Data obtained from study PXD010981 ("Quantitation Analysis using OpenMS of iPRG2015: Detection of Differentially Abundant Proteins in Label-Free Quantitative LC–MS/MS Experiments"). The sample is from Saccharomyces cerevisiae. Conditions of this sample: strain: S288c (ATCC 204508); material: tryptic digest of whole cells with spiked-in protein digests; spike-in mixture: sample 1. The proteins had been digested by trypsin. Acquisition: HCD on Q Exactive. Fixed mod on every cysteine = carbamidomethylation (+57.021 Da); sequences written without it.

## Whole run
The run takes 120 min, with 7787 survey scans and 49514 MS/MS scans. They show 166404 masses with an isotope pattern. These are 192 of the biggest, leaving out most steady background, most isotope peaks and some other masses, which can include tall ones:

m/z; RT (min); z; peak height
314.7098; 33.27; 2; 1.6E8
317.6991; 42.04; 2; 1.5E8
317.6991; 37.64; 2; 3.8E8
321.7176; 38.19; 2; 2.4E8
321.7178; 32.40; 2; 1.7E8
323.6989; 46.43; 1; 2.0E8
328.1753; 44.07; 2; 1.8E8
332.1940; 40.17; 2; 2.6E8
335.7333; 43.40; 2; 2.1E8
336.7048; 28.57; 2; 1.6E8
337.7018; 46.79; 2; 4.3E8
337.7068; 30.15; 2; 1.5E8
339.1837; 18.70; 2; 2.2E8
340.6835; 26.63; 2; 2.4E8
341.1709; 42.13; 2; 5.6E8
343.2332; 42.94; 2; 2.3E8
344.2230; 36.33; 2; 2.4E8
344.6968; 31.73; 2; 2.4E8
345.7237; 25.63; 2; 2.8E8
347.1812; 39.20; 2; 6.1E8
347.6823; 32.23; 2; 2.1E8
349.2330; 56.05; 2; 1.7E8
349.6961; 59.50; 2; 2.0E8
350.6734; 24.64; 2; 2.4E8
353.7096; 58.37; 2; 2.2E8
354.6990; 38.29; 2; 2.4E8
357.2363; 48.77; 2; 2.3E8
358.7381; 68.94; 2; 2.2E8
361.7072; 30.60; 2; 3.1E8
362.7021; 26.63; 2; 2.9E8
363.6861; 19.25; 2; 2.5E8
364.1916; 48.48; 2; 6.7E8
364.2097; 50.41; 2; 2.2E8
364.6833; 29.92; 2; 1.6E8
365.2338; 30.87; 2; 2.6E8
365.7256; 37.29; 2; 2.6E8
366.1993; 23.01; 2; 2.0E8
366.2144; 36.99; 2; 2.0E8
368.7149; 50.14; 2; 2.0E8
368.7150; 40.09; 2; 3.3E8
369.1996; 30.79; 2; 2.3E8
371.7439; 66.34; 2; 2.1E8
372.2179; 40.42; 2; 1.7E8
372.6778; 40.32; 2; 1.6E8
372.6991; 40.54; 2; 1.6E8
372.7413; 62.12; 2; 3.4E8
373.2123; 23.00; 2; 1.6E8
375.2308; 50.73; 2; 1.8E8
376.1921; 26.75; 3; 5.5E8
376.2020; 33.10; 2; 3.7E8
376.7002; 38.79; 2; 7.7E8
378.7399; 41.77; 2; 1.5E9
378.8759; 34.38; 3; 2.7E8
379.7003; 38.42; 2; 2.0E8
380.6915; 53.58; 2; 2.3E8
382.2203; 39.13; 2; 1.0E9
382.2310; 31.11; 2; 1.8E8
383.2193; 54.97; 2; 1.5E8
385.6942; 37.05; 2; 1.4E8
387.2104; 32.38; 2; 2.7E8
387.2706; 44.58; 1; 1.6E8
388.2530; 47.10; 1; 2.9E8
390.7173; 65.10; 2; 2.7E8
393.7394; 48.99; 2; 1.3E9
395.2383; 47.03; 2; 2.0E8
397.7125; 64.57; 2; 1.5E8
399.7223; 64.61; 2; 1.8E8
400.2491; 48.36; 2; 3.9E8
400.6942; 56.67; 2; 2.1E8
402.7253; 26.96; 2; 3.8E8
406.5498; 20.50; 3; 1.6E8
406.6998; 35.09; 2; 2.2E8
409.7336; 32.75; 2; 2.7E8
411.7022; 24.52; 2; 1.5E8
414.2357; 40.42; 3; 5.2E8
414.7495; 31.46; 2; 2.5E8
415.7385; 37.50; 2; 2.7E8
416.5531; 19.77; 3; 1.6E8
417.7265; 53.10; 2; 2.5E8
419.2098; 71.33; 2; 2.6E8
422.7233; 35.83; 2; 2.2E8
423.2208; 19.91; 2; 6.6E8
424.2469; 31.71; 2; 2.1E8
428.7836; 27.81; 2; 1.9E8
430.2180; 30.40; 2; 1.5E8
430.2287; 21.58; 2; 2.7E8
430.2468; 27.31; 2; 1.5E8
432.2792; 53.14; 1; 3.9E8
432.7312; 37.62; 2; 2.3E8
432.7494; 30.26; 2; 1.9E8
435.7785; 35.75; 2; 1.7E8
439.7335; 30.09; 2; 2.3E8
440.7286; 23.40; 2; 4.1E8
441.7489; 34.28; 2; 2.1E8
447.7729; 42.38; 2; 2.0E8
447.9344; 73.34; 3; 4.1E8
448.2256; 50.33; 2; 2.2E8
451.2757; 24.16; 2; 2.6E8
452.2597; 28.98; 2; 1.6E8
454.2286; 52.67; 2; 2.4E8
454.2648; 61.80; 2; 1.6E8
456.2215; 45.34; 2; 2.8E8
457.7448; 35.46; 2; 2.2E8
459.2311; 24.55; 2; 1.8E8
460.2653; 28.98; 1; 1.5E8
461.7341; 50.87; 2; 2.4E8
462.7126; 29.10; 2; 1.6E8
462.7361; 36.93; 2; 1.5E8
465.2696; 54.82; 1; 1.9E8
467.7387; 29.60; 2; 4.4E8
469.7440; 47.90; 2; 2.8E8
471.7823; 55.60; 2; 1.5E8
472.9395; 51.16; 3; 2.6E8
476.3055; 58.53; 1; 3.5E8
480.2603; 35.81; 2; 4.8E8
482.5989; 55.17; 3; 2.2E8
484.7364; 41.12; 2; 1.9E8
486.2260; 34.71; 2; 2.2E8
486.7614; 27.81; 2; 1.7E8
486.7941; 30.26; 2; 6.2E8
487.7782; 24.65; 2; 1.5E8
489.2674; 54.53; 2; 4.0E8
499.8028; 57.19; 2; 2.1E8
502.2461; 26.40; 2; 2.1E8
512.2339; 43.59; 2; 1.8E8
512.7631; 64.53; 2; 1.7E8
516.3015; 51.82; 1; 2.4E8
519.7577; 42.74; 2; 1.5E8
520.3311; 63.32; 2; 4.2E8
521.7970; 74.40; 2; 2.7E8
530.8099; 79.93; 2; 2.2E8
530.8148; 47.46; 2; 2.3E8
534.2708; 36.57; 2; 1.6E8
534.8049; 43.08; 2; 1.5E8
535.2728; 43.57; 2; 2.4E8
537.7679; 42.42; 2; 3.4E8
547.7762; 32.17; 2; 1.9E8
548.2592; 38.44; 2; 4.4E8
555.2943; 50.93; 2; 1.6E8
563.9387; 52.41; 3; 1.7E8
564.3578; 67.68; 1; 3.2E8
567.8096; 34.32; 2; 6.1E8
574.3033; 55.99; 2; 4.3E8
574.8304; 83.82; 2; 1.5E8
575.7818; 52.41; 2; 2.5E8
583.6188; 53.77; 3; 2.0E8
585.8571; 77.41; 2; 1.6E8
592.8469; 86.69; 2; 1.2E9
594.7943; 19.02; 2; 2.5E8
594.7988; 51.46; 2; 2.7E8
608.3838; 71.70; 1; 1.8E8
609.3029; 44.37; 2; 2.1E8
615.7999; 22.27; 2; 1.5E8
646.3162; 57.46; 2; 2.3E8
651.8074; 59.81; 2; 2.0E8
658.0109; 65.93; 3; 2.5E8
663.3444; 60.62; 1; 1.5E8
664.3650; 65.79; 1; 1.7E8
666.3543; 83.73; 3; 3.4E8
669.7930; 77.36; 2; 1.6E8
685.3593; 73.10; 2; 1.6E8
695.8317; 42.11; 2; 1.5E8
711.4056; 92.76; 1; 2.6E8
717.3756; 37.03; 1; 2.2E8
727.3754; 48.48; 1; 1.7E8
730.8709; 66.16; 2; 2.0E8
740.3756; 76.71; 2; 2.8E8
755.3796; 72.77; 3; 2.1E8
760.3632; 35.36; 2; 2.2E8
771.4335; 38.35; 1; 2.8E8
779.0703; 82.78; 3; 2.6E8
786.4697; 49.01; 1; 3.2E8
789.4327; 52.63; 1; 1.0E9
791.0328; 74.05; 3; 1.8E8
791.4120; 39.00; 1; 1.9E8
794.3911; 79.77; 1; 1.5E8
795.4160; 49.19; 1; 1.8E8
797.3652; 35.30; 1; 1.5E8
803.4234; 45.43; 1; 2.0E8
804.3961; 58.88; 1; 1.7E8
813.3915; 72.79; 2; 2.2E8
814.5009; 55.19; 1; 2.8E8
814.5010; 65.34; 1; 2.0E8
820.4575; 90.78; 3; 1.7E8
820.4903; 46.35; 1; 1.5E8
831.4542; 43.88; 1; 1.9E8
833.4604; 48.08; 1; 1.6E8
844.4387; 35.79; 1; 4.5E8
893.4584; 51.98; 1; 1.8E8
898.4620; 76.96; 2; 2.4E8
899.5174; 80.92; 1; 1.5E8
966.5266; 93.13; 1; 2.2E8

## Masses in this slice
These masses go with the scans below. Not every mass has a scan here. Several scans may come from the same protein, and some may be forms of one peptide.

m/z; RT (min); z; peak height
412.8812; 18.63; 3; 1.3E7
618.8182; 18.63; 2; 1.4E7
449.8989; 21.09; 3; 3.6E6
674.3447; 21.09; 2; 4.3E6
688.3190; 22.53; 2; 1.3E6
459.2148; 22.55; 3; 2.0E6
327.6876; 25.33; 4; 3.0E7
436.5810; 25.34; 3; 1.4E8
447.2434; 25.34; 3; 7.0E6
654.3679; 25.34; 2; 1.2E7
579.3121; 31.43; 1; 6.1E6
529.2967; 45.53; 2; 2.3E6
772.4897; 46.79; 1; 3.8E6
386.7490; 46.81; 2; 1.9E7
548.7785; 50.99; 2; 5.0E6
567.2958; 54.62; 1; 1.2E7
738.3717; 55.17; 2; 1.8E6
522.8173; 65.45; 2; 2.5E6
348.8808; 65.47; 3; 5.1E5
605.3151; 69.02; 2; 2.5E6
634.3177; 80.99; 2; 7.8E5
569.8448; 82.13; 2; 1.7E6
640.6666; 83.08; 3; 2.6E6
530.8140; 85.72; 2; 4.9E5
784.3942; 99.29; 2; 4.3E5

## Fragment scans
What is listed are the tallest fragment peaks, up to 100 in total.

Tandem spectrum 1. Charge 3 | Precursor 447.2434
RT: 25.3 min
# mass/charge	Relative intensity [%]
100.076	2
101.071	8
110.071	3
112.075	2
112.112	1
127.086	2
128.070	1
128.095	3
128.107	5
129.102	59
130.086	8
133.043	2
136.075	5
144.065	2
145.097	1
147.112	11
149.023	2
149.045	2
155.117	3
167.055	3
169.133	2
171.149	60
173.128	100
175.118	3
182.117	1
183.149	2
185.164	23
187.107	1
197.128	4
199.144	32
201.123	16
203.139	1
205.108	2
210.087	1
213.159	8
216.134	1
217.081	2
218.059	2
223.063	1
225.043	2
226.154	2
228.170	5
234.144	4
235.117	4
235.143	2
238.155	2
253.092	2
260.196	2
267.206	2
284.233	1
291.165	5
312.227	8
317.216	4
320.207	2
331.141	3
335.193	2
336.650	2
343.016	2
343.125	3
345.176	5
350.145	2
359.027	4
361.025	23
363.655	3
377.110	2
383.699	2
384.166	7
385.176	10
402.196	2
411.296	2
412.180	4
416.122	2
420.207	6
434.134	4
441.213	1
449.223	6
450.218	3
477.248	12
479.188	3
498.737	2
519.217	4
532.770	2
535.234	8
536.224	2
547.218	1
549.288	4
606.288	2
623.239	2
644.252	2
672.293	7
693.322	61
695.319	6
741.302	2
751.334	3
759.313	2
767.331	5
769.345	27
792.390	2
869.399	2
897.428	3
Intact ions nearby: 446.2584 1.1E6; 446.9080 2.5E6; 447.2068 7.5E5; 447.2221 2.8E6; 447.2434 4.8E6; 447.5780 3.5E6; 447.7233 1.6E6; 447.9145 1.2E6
Possible identities: no confident match
Seems to contain ions of: TVSECGLK, charge 2, m/z 447.22; its peaks: 147.11: y1, 201.12: b2, 260.20: y2, 317.22: y3, 477.25: y4, 606.29: y5, 693.32: y6, 792.39: y7

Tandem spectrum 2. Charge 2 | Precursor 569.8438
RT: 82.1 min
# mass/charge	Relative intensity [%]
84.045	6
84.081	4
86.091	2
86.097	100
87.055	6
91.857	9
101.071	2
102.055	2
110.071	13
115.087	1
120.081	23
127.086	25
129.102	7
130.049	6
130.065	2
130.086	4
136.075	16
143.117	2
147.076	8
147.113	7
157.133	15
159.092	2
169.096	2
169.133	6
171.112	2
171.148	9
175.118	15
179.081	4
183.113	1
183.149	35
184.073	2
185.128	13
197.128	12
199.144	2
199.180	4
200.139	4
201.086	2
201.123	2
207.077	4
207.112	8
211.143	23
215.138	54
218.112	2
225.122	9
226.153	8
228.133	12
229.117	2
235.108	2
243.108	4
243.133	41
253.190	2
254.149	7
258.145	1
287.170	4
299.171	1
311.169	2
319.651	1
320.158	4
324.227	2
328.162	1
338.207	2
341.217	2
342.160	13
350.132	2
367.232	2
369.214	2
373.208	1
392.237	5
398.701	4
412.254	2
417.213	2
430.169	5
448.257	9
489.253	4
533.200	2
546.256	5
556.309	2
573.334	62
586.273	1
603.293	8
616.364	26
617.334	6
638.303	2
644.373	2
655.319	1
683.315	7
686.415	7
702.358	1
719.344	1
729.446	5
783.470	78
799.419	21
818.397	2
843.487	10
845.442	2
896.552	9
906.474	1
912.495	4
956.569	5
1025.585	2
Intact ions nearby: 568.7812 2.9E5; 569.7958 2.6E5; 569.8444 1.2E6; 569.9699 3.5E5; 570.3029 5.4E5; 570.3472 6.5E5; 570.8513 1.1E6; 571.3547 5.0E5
Possible identities: {"EILPIPSTLR": 0.99}
Source protein: HMG2-induced ER-remodeling protein 1 (HER1, Q12276) (or a close relative)
What each peak is: 175.12: y1, 573.33: y5, 287.17: y5^2+, 686.42: y6, 783.47: y7, 392.24: y7^2+, 896.55: y8, 243.13: b2, 556.31: y5-NH3, 225.12: b2-H2O, 338.21: b3-H2O, 102.06: a1, 215.14: a2, 183.15: internal LP-CO, 211.14: internal LP, 324.23: internal ILP, 84.05: imm. E-H2O, 86.10: imm. L/I

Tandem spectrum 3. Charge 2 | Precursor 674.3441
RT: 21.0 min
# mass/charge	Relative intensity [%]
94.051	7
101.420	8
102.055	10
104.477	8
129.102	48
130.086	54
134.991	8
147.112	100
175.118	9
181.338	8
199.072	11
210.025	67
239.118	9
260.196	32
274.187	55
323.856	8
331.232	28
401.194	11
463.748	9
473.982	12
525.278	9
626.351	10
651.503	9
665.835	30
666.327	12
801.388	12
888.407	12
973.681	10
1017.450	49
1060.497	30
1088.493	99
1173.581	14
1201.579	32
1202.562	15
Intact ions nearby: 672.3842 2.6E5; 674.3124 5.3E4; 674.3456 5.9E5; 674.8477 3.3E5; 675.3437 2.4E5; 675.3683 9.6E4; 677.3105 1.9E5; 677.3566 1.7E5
Possible identities: {"RTTQENASEAIK": 0.90}
Source protein: Eukaryotic translation initiation factor 5B (FUN12, P39730)
What each peak is: 147.11: y1, 260.20: y2, 331.23: y3, 801.39: b7, 401.19: b7^2+, 888.41: b8, 1017.45: b9, 1088.49: b10, 1201.58: b11, 129.10: y1-H2O, 130.09: y1-NH3, 1173.58: y11-H2O, 1060.50: a10, 665.84: precursor-NH3^2+, 102.06: imm. E

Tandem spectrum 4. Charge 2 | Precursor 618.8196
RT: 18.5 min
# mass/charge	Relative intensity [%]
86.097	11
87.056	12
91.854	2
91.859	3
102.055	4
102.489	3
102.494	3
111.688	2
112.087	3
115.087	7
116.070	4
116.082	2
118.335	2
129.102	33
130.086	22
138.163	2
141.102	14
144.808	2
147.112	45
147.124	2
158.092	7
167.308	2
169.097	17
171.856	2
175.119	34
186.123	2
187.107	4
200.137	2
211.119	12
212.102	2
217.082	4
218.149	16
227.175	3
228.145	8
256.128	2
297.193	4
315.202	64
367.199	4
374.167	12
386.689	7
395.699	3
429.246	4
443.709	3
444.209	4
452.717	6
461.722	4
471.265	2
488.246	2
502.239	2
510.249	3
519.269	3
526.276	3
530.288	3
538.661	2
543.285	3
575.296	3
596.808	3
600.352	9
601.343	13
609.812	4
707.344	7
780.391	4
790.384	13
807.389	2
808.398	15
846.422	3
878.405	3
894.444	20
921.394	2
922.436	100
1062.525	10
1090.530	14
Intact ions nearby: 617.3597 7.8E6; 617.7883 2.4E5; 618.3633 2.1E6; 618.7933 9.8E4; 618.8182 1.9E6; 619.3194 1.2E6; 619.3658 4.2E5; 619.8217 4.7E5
Possible identities: {"ARYGATSTNPAK": 0.99}
Source protein: Large ribosomal subunit protein uL22A (RPL17A, P05740) (or a close relative)
What each peak is: 147.11: y1, 218.15: y2, 315.20: y3, 429.25: y4, 530.29: y5, 846.42: y9, 228.15: b2, 519.27: b5, 707.34: b7, 808.40: b8, 922.44: b9, 461.72: b9^2+, 510.25: b10^2+, 1090.53: b11, 129.10: y1-H2O, 130.09: y1-NH3, 200.14: y2-H2O, 297.19: y3-H2O, 386.69: y8-NH3^2+, 211.12: b2-NH3, 502.24: b5-NH3, 790.38: b8-H2O, 395.70: b8-H2O^2+, 452.72: b9-H2O^2+, 894.44: a9, 1062.53: a11, 609.81: precursor-H2O^2+, 141.10: internal PA-CO, 169.10: internal PA, 212.10: internal NP, 87.06: imm. N, 112.09: imm. R-NH3

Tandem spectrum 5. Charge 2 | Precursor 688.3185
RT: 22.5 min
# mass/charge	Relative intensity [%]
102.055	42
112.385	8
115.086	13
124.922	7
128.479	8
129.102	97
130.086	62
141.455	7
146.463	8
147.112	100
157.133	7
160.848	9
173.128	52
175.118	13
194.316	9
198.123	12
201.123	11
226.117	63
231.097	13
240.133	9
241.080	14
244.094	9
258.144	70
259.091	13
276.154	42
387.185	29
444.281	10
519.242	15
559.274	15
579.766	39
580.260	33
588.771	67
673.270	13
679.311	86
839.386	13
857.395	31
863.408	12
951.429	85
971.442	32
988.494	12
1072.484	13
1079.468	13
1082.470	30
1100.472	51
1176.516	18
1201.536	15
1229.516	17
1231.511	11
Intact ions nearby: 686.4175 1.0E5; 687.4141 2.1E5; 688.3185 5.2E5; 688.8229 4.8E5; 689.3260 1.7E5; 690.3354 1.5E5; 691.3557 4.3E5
Possible identities: {"EEEERLANEEK": 0.99}
Source protein: Eukaryotic translation initiation factor 5B (FUN12, P39730)
What each peak is: 147.11: y1, 276.15: y2, 519.24: y4, 988.49: y8, 559.27: y9^2+, 259.09: b2, 673.27: b5, 857.40: b7, 971.44: b8, 1100.47: b9, 1229.52: b10, 129.10: y1-H2O, 130.09: y1-NH3, 258.14: y2-H2O, 387.19: y3-H2O, 241.08: b2-H2O, 839.39: b7-H2O, 1082.47: b9-H2O, 102.06: a1, 231.10: a2, 1072.48: a9, 679.31: precursor-H2O^2+, 244.09: internal NE

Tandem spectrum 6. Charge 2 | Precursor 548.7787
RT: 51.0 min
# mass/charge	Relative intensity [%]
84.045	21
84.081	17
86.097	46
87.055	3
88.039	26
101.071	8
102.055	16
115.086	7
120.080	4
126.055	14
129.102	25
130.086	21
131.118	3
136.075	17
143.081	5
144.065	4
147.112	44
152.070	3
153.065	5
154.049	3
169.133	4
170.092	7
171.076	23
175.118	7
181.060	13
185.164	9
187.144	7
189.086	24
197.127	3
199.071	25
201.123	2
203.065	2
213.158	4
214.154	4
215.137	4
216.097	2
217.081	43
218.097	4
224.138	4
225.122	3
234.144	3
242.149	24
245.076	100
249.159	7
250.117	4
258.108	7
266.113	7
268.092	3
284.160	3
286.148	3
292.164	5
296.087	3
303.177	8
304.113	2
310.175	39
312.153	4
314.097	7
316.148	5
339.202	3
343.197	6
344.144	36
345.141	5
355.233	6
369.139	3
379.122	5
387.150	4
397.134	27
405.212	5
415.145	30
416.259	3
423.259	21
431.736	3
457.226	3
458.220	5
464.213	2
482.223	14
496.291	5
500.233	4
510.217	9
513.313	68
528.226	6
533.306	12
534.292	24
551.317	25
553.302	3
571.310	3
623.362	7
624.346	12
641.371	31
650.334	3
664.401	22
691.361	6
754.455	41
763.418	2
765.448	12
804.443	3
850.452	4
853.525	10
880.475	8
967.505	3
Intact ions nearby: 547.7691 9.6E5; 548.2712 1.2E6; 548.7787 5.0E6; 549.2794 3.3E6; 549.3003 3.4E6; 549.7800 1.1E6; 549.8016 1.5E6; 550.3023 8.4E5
Possible identities: {"ESDTIQLYK": 0.99}
Source protein: Exportin-1 (CRM1, P30822)
What each peak is: 147.11: y1, 310.18: y2, 423.26: y3, 551.32: y4, 664.40: y5, 765.45: y6, 880.48: y7, 967.51: y8, 217.08: b2, 129.10: y1-H2O, 130.09: y1-NH3, 292.16: y2-H2O, 533.31: y4-H2O, 534.29: y4-NH3, 431.74: y7-H2O^2+, 199.07: b2-H2O, 314.10: b3-H2O, 415.15: b4-H2O, 528.23: b5-H2O, 102.06: a1, 189.09: a2, 304.11: a3, 343.20: internal TIQ, 355.23: internal IQL, 405.21: internal QLY, 458.22: internal DTIQ, 84.05: imm. E-H2O, 84.08: imm. K-NH3, 86.10: imm. L/I, 88.04: imm. D, 101.07: imm. Q, 136.08: imm. Y
Looks chimeric with: DEVIQPIGAR, charge 2, m/z 549.30; its peaks: 175.12: y1, 245.08: b2, 303.18: y3, 344.14: b3, 416.26: y4, 457.23: b4, 513.31: y5, 641.37: y6, 754.46: y7, 853.53: y8

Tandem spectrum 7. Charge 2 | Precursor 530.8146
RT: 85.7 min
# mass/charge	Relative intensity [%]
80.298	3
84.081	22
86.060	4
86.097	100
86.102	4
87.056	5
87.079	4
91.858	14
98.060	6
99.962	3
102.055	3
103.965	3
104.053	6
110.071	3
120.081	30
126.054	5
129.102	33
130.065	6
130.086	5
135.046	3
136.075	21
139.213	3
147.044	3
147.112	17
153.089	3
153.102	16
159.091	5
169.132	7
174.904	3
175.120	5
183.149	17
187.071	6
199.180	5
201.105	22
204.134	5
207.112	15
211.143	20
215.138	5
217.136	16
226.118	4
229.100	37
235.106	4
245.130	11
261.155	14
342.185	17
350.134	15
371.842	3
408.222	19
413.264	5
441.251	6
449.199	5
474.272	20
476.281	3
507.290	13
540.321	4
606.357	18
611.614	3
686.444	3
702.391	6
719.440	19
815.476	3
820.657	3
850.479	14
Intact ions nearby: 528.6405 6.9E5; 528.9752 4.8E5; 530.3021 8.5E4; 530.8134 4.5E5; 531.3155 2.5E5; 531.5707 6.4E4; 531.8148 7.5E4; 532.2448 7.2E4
Possible identities: {"LPMIVVFNK": 0.99}
Source protein: GPN-loop GTPase 1 (NPA3, P47122)
What each peak is: 147.11: y1, 261.16: y2, 408.22: y3, 507.29: y4, 606.36: y5, 719.44: y6, 850.48: y7, 474.27: y8^2+, 211.14: b2, 342.19: b3, 129.10: y1-H2O, 130.09: y1-NH3, 183.15: a2, 201.11: internal PM-CO, 217.14: internal MI-CO, 229.10: internal PM, 245.13: internal MI, 441.25: internal PMIV, 540.32: internal PMIVV, 84.08: imm. K-NH3, 86.10: imm. L/I, 87.06: imm. N, 104.05: imm. M, 120.08: imm. F

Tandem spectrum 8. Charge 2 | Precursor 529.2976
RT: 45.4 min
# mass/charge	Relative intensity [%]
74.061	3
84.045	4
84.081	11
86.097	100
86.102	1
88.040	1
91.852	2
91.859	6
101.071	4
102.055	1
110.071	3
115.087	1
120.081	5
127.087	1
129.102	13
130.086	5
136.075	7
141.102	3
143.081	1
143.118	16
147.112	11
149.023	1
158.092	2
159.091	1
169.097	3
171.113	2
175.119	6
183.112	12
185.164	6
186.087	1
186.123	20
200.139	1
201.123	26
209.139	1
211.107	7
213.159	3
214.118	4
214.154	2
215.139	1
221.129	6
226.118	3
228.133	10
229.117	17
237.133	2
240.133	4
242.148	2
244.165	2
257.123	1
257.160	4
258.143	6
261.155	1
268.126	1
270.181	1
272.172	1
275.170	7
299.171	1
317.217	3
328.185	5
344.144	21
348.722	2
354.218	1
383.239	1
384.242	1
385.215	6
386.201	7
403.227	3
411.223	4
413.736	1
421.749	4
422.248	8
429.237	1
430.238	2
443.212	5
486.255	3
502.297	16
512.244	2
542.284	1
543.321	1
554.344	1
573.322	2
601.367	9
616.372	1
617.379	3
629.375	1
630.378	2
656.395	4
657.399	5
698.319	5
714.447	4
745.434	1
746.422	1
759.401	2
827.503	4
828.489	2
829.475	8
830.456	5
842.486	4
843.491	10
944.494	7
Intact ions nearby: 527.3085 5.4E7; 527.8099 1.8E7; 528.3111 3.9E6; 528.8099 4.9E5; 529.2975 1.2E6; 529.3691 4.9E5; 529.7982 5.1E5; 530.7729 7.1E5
Possible identities: {"IDDLVVQQK": 0.99}
Source protein: 3-hydroxy-3-methylglutaryl-coenzyme A reductase 2 (HMG2, P12684)
What each peak is: 147.11: y1, 275.17: y2, 403.23: y3, 502.30: y4, 601.37: y5, 714.45: y6, 829.48: y7, 944.49: y8, 229.12: b2, 344.14: b3, 129.10: y1-H2O, 130.09: y1-NH3, 257.16: y2-H2O, 258.14: y2-NH3, 385.22: y3-H2O, 386.20: y3-NH3, 211.11: b2-H2O, 201.12: a2, 185.16: internal LV-CO, 200.14: internal VQ-CO, 213.16: internal LV, 228.13: internal VQ, 257.12: internal QQ, 328.19: internal DLV, 443.21: internal DDLV, 84.05: imm. Q-NH3, 84.08: imm. K-NH3, 86.10: imm. L/I, 88.04: imm. D, 101.07: imm. Q

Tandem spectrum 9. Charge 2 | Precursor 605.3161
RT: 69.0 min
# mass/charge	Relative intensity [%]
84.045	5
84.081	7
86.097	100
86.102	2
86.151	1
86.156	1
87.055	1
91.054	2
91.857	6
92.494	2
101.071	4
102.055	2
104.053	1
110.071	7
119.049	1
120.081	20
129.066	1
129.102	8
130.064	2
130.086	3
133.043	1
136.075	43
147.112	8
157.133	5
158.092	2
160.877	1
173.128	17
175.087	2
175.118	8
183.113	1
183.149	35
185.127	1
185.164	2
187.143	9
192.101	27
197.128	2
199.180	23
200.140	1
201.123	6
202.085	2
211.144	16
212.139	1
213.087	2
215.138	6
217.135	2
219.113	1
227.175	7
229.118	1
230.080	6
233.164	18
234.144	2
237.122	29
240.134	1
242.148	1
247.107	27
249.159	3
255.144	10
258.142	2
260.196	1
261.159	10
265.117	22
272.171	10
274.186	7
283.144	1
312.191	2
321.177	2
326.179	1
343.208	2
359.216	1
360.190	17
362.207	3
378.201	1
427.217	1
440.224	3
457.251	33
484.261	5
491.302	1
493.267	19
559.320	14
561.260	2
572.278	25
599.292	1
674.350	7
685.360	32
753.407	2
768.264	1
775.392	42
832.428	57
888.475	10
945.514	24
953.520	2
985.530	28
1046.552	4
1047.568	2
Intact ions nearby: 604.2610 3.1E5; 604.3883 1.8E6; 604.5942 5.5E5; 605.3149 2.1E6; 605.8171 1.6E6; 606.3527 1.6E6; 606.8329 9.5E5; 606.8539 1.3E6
Possible identities: {"YTIFIDNAPR": 0.99}
Source protein: Tricalbin-2 (TCB2, P48231)
What each peak is: 175.12: y1, 272.17: y2, 343.21: y3, 457.25: y4, 572.28: y5, 685.36: y6, 832.43: y7, 945.51: y8, 1046.55: y9, 265.12: b2, 378.20: b3, 158.09: y1-NH3, 255.14: y2-NH3, 326.18: y3-NH3, 440.22: y4-NH3, 247.11: b2-H2O, 360.19: b3-H2O, 237.12: a2, 187.14: internal TI-CO, 197.13: internal TI-H2O, 201.12: internal ID-CO, 215.14: internal TI, 229.12: internal ID, 233.16: internal IF-CO, 261.16: internal IF, 362.21: internal TIF, 86.10: imm. L/I, 87.06: imm. N, 120.08: imm. F, 136.08: imm. Y

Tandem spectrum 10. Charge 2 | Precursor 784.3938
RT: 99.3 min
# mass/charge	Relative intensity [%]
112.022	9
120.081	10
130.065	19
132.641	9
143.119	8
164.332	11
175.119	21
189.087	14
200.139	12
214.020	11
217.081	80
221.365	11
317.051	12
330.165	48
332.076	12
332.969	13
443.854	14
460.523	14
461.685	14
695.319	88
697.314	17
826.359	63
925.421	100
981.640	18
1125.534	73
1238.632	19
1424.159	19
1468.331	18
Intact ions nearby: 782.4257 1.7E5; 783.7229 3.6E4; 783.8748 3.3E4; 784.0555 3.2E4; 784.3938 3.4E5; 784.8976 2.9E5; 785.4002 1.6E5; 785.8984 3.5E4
Possible identities: {"SEIISLVMPMYER": 0.99}
Source protein: Exocyst complex component EXO70 (EXO70, P19658)
What each peak is: 175.12: y1, 695.32: y5, 826.36: y6, 925.42: y7, 1125.53: y9, 1238.63: y10, 217.08: b2, 330.17: b3, 189.09: a2

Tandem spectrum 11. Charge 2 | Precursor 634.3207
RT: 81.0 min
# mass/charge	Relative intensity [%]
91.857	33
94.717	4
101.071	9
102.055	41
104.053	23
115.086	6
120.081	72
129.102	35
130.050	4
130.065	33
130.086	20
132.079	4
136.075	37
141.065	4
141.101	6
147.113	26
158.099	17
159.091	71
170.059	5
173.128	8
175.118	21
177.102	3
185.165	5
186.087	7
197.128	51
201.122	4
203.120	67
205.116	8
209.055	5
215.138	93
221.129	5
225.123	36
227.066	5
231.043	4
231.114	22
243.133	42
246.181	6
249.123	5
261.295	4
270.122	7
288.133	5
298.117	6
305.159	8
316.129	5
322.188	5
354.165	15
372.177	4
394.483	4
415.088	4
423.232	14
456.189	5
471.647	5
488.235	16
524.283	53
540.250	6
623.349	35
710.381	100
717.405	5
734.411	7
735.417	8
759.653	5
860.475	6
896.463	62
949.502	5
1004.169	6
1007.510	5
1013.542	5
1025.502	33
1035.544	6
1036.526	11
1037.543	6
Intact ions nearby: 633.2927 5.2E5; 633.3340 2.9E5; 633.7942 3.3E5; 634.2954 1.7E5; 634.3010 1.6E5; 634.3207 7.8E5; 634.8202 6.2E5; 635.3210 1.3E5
Possible identities: {"ELEWSVTTFR": 0.99}
Source protein: Tricalbin-2 (TCB2, P48231)
What each peak is: 175.12: y1, 322.19: y2, 423.23: y3, 524.28: y4, 623.35: y5, 710.38: y6, 896.46: y7, 1025.50: y8, 243.13: b2, 372.18: b3, 305.16: y2-NH3, 225.12: b2-H2O, 354.17: b3-H2O, 540.25: b4-H2O, 102.06: a1, 215.14: a2, 173.13: internal VT-CO, 201.12: internal VT, 221.13: internal TF-CO, 231.11: internal TF-H2O, 249.12: internal TF, 288.13: internal EW-CO, 298.12: internal EW-H2O, 316.13: internal EW, 120.08: imm. F, 159.09: imm. W

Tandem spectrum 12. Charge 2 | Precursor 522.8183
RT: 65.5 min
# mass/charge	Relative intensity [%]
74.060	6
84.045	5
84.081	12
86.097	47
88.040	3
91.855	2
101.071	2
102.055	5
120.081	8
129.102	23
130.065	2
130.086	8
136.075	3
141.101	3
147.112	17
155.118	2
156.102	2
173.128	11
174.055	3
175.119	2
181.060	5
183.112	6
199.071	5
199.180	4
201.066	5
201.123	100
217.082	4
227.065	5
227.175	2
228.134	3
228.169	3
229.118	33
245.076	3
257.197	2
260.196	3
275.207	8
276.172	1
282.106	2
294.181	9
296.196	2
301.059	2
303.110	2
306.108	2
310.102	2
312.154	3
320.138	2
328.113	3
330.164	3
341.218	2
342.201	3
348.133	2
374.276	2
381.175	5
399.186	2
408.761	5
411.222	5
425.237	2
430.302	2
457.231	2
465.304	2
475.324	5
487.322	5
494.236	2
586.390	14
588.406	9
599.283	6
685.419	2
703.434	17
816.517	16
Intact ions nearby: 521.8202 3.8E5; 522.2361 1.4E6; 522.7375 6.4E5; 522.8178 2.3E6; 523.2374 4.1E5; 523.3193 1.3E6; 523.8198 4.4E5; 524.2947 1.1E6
Possible identities: {"DLLDLTVKK": 0.99}
Source protein: Exportin-1 (CRM1, P30822)
What each peak is: 147.11: y1, 275.21: y2, 374.28: y3, 475.32: y4, 588.41: y5, 703.43: y6, 816.52: y7, 408.76: y7^2+, 465.30: y8^2+, 229.12: b2, 342.20: b3, 457.23: b4, 129.10: y1-H2O, 130.09: y1-NH3, 257.20: y2-H2O, 685.42: y6-H2O, 88.04: a1, 201.12: a2, 199.18: internal LL-CO, 227.18: internal LL, 228.17: internal VK, 312.15: internal DLT-H2O, 330.16: internal DLT, 74.06: imm. T, 84.08: imm. K-NH3, 86.10: imm. L/I

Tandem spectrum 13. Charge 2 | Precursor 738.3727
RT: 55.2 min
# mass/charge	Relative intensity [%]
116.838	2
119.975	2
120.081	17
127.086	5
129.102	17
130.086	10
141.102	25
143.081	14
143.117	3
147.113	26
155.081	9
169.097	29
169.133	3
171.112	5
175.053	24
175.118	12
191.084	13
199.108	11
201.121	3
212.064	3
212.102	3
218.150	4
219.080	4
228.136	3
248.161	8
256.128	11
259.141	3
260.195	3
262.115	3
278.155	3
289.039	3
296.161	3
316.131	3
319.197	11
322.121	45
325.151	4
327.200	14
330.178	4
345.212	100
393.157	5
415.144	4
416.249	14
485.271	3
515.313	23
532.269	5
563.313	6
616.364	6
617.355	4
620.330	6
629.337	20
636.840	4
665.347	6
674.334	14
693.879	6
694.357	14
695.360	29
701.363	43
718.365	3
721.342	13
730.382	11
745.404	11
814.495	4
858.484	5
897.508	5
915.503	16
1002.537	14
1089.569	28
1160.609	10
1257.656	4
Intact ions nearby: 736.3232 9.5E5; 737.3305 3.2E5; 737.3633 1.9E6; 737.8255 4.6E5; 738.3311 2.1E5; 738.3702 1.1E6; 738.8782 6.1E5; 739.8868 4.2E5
Possible identities: {"SMPASSGLETPVTAK": 0.99}
Source protein: 3-hydroxy-3-methylglutaryl-coenzyme A reductase 2 (HMG2, P12684)
What each peak is: 147.11: y1, 218.15: y2, 319.20: y3, 515.31: y5, 616.36: y6, 745.40: y7, 858.48: y8, 915.50: y9, 1002.54: y10, 1089.57: y11, 1160.61: y12, 1257.66: y13, 629.34: y13^2+, 219.08: b2, 316.13: b3, 129.10: y1-H2O, 130.09: y1-NH3, 201.12: y2-NH3, 897.51: y9-H2O, 620.33: y13-H2O^2+, 191.08: a2, 256.13: internal PAS

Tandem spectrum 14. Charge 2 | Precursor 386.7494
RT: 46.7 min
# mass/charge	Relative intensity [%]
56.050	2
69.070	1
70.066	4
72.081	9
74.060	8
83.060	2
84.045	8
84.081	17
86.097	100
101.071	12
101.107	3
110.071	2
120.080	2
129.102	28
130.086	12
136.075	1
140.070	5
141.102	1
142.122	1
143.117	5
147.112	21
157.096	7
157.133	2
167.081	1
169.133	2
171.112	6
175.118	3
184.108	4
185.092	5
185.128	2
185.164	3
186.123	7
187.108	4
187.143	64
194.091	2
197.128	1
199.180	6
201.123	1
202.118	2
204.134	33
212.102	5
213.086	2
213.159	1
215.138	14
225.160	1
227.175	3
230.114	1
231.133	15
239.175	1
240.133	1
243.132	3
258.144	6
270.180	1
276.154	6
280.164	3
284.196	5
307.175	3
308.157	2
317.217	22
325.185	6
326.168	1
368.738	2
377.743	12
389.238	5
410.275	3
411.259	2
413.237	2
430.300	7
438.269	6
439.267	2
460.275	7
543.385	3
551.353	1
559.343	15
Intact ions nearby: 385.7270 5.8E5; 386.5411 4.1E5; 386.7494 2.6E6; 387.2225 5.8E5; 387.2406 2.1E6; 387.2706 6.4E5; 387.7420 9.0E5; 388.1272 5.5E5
Possible identities: {"QTLILGK": 0.99}
Source protein: Eukaryotic translation initiation factor 5B (FUN12, P39730)
What each peak is: 147.11: y1, 204.13: y2, 317.22: y3, 430.30: y4, 543.39: y5, 230.11: b2, 129.10: y1-H2O, 130.09: y1-NH3, 186.12: y2-H2O, 187.11: y2-NH3, 212.10: b2-H2O, 213.09: b2-NH3, 325.19: b3-H2O, 326.17: b3-NH3, 438.27: b4-H2O, 551.35: b5-H2O, 101.07: a1, 202.12: a2, 377.74: precursor-H2O^2+, 143.12: internal LG-CO, 171.11: internal LG, 187.14: internal TL-CO, 197.13: internal TL-H2O, 199.18: internal LI-CO, 215.14: internal TL, 227.18: internal LI, 284.20: internal ILG, 74.06: imm. T, 84.05: imm. Q-NH3, 84.08: imm. K-NH3, 86.10: imm. L/I, 101.11: imm. K

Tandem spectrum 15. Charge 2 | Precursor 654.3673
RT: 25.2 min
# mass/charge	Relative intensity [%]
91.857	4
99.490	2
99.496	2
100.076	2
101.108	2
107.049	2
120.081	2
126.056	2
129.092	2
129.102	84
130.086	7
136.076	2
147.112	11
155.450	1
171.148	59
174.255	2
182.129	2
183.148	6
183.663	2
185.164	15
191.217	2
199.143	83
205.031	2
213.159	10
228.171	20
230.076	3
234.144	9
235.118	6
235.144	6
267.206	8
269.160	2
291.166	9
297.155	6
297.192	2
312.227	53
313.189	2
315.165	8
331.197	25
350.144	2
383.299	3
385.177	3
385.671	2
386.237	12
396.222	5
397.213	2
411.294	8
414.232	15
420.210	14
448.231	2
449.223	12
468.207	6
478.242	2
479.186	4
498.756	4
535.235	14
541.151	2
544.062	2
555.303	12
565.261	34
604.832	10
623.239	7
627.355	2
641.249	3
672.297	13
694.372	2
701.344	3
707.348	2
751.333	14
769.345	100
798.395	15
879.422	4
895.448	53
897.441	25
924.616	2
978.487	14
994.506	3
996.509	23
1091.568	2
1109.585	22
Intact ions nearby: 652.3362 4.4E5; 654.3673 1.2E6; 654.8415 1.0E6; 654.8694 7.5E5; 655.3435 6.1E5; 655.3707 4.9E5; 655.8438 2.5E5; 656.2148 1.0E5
Possible identities: {"VVIVKPHDEGSK": 0.99}
Source protein: Large ribosomal subunit protein eL27A (RPL27A, P0C2H6) (or a close relative)
What each peak is: 147.11: y1, 234.14: y2, 291.17: y3, 420.21: y4, 535.24: y5, 672.30: y6, 769.35: y7, 385.18: y7^2+, 897.44: y8, 449.22: y8^2+, 996.51: y9, 498.76: y9^2+, 1109.59: y10, 555.30: y10^2+, 604.83: y11^2+, 199.14: b2, 312.23: b3, 411.29: b4, 129.10: y1-H2O, 130.09: y1-NH3, 751.33: y7-H2O, 879.42: y8-H2O, 978.49: y9-H2O, 1091.57: y10-H2O, 171.15: a2, 383.30: a4, 185.16: internal VI-CO, 213.16: internal VI, 228.17: internal VK, 235.12: internal PH, 350.14: internal PHD, 478.24: internal KPHD, 479.19: internal PHDE, 623.24: internal PHDEGS, 101.11: imm. K
Looks chimeric with: KADVPPPSADPSK, charge 2, m/z 654.84; its peaks: 315.17: b3, 331.20: y3, 414.23: b4, 701.34: y7, 798.40: y8, 895.45: y9

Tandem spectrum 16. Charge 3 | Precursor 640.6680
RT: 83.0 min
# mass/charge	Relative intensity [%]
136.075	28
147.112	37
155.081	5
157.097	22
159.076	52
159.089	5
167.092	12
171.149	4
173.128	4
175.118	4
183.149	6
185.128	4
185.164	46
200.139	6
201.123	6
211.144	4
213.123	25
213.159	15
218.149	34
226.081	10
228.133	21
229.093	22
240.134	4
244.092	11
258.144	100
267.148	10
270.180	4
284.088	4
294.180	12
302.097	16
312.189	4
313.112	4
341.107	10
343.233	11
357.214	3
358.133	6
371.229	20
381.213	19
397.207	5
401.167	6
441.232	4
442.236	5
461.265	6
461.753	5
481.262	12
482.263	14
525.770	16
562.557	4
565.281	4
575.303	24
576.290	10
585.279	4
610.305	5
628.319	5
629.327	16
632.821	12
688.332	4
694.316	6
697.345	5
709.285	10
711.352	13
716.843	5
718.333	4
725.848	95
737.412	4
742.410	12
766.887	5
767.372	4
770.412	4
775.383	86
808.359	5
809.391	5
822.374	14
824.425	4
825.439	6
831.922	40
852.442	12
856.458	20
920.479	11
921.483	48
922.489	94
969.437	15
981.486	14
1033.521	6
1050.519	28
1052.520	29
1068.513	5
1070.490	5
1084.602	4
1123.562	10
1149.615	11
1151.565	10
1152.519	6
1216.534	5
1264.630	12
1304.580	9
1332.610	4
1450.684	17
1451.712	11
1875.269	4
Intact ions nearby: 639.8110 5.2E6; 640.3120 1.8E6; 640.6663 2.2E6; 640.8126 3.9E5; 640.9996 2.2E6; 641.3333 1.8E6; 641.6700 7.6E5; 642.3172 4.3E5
Possible identities: unknown

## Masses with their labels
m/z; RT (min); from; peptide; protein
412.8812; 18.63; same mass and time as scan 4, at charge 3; ARYGATSTNPAK; RPL17A (or a close relative)
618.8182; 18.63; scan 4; ARYGATSTNPAK; RPL17A (or a close relative)
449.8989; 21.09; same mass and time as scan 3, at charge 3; RTTQENASEAIK; FUN12
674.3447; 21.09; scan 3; RTTQENASEAIK; FUN12
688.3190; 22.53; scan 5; EEEERLANEEK; FUN12
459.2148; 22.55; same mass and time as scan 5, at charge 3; EEEERLANEEK; FUN12
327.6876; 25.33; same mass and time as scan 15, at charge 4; VVIVKPHDEGSK; RPL27A (or a close relative)
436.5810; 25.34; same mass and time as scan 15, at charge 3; VVIVKPHDEGSK; RPL27A (or a close relative)
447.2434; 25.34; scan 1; unknown; -
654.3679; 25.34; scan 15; VVIVKPHDEGSK; RPL27A (or a close relative)
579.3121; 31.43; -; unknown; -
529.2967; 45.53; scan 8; IDDLVVQQK; HMG2
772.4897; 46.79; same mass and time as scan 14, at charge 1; QTLILGK; FUN12
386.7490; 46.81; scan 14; QTLILGK; FUN12
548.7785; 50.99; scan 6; ESDTIQLYK; CRM1
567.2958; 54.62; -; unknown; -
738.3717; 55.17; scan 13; SMPASSGLETPVTAK; HMG2
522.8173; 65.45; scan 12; DLLDLTVKK; CRM1
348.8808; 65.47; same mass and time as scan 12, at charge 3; DLLDLTVKK; CRM1
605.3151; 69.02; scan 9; YTIFIDNAPR; TCB2
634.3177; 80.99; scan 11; ELEWSVTTFR; TCB2
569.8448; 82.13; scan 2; EILPIPSTLR; HER1 (or a close relative)
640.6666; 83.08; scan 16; unknown; -
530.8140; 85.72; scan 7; LPMIVVFNK; NPA3
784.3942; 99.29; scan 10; SEIISLVMPMYER; EXO70

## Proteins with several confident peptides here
- Scans 3, 5 and 14: 3 peptides of Eukaryotic translation initiation factor 5B (FUN12, P39730). These scans cover residues 200-210, 287-298 and 910-916 of its 1002 residues.
- Scans 6 and 12: 2 peptides of Exportin-1 (CRM1, P30822). These scans cover residues 458-466 and 534-542 of its 1084 residues.
- Scans 8 and 13: 2 peptides of 3-hydroxy-3-methylglutaryl-coenzyme A reductase 2 (HMG2, P12684). These scans cover residues 537-545 and 556-570 of its 1045 residues.
- Scans 9 and 11: 2 peptides of Tricalbin-2 (TCB2, P48231). These scans cover residues 748-757 and 905-914 of its 1178 residues.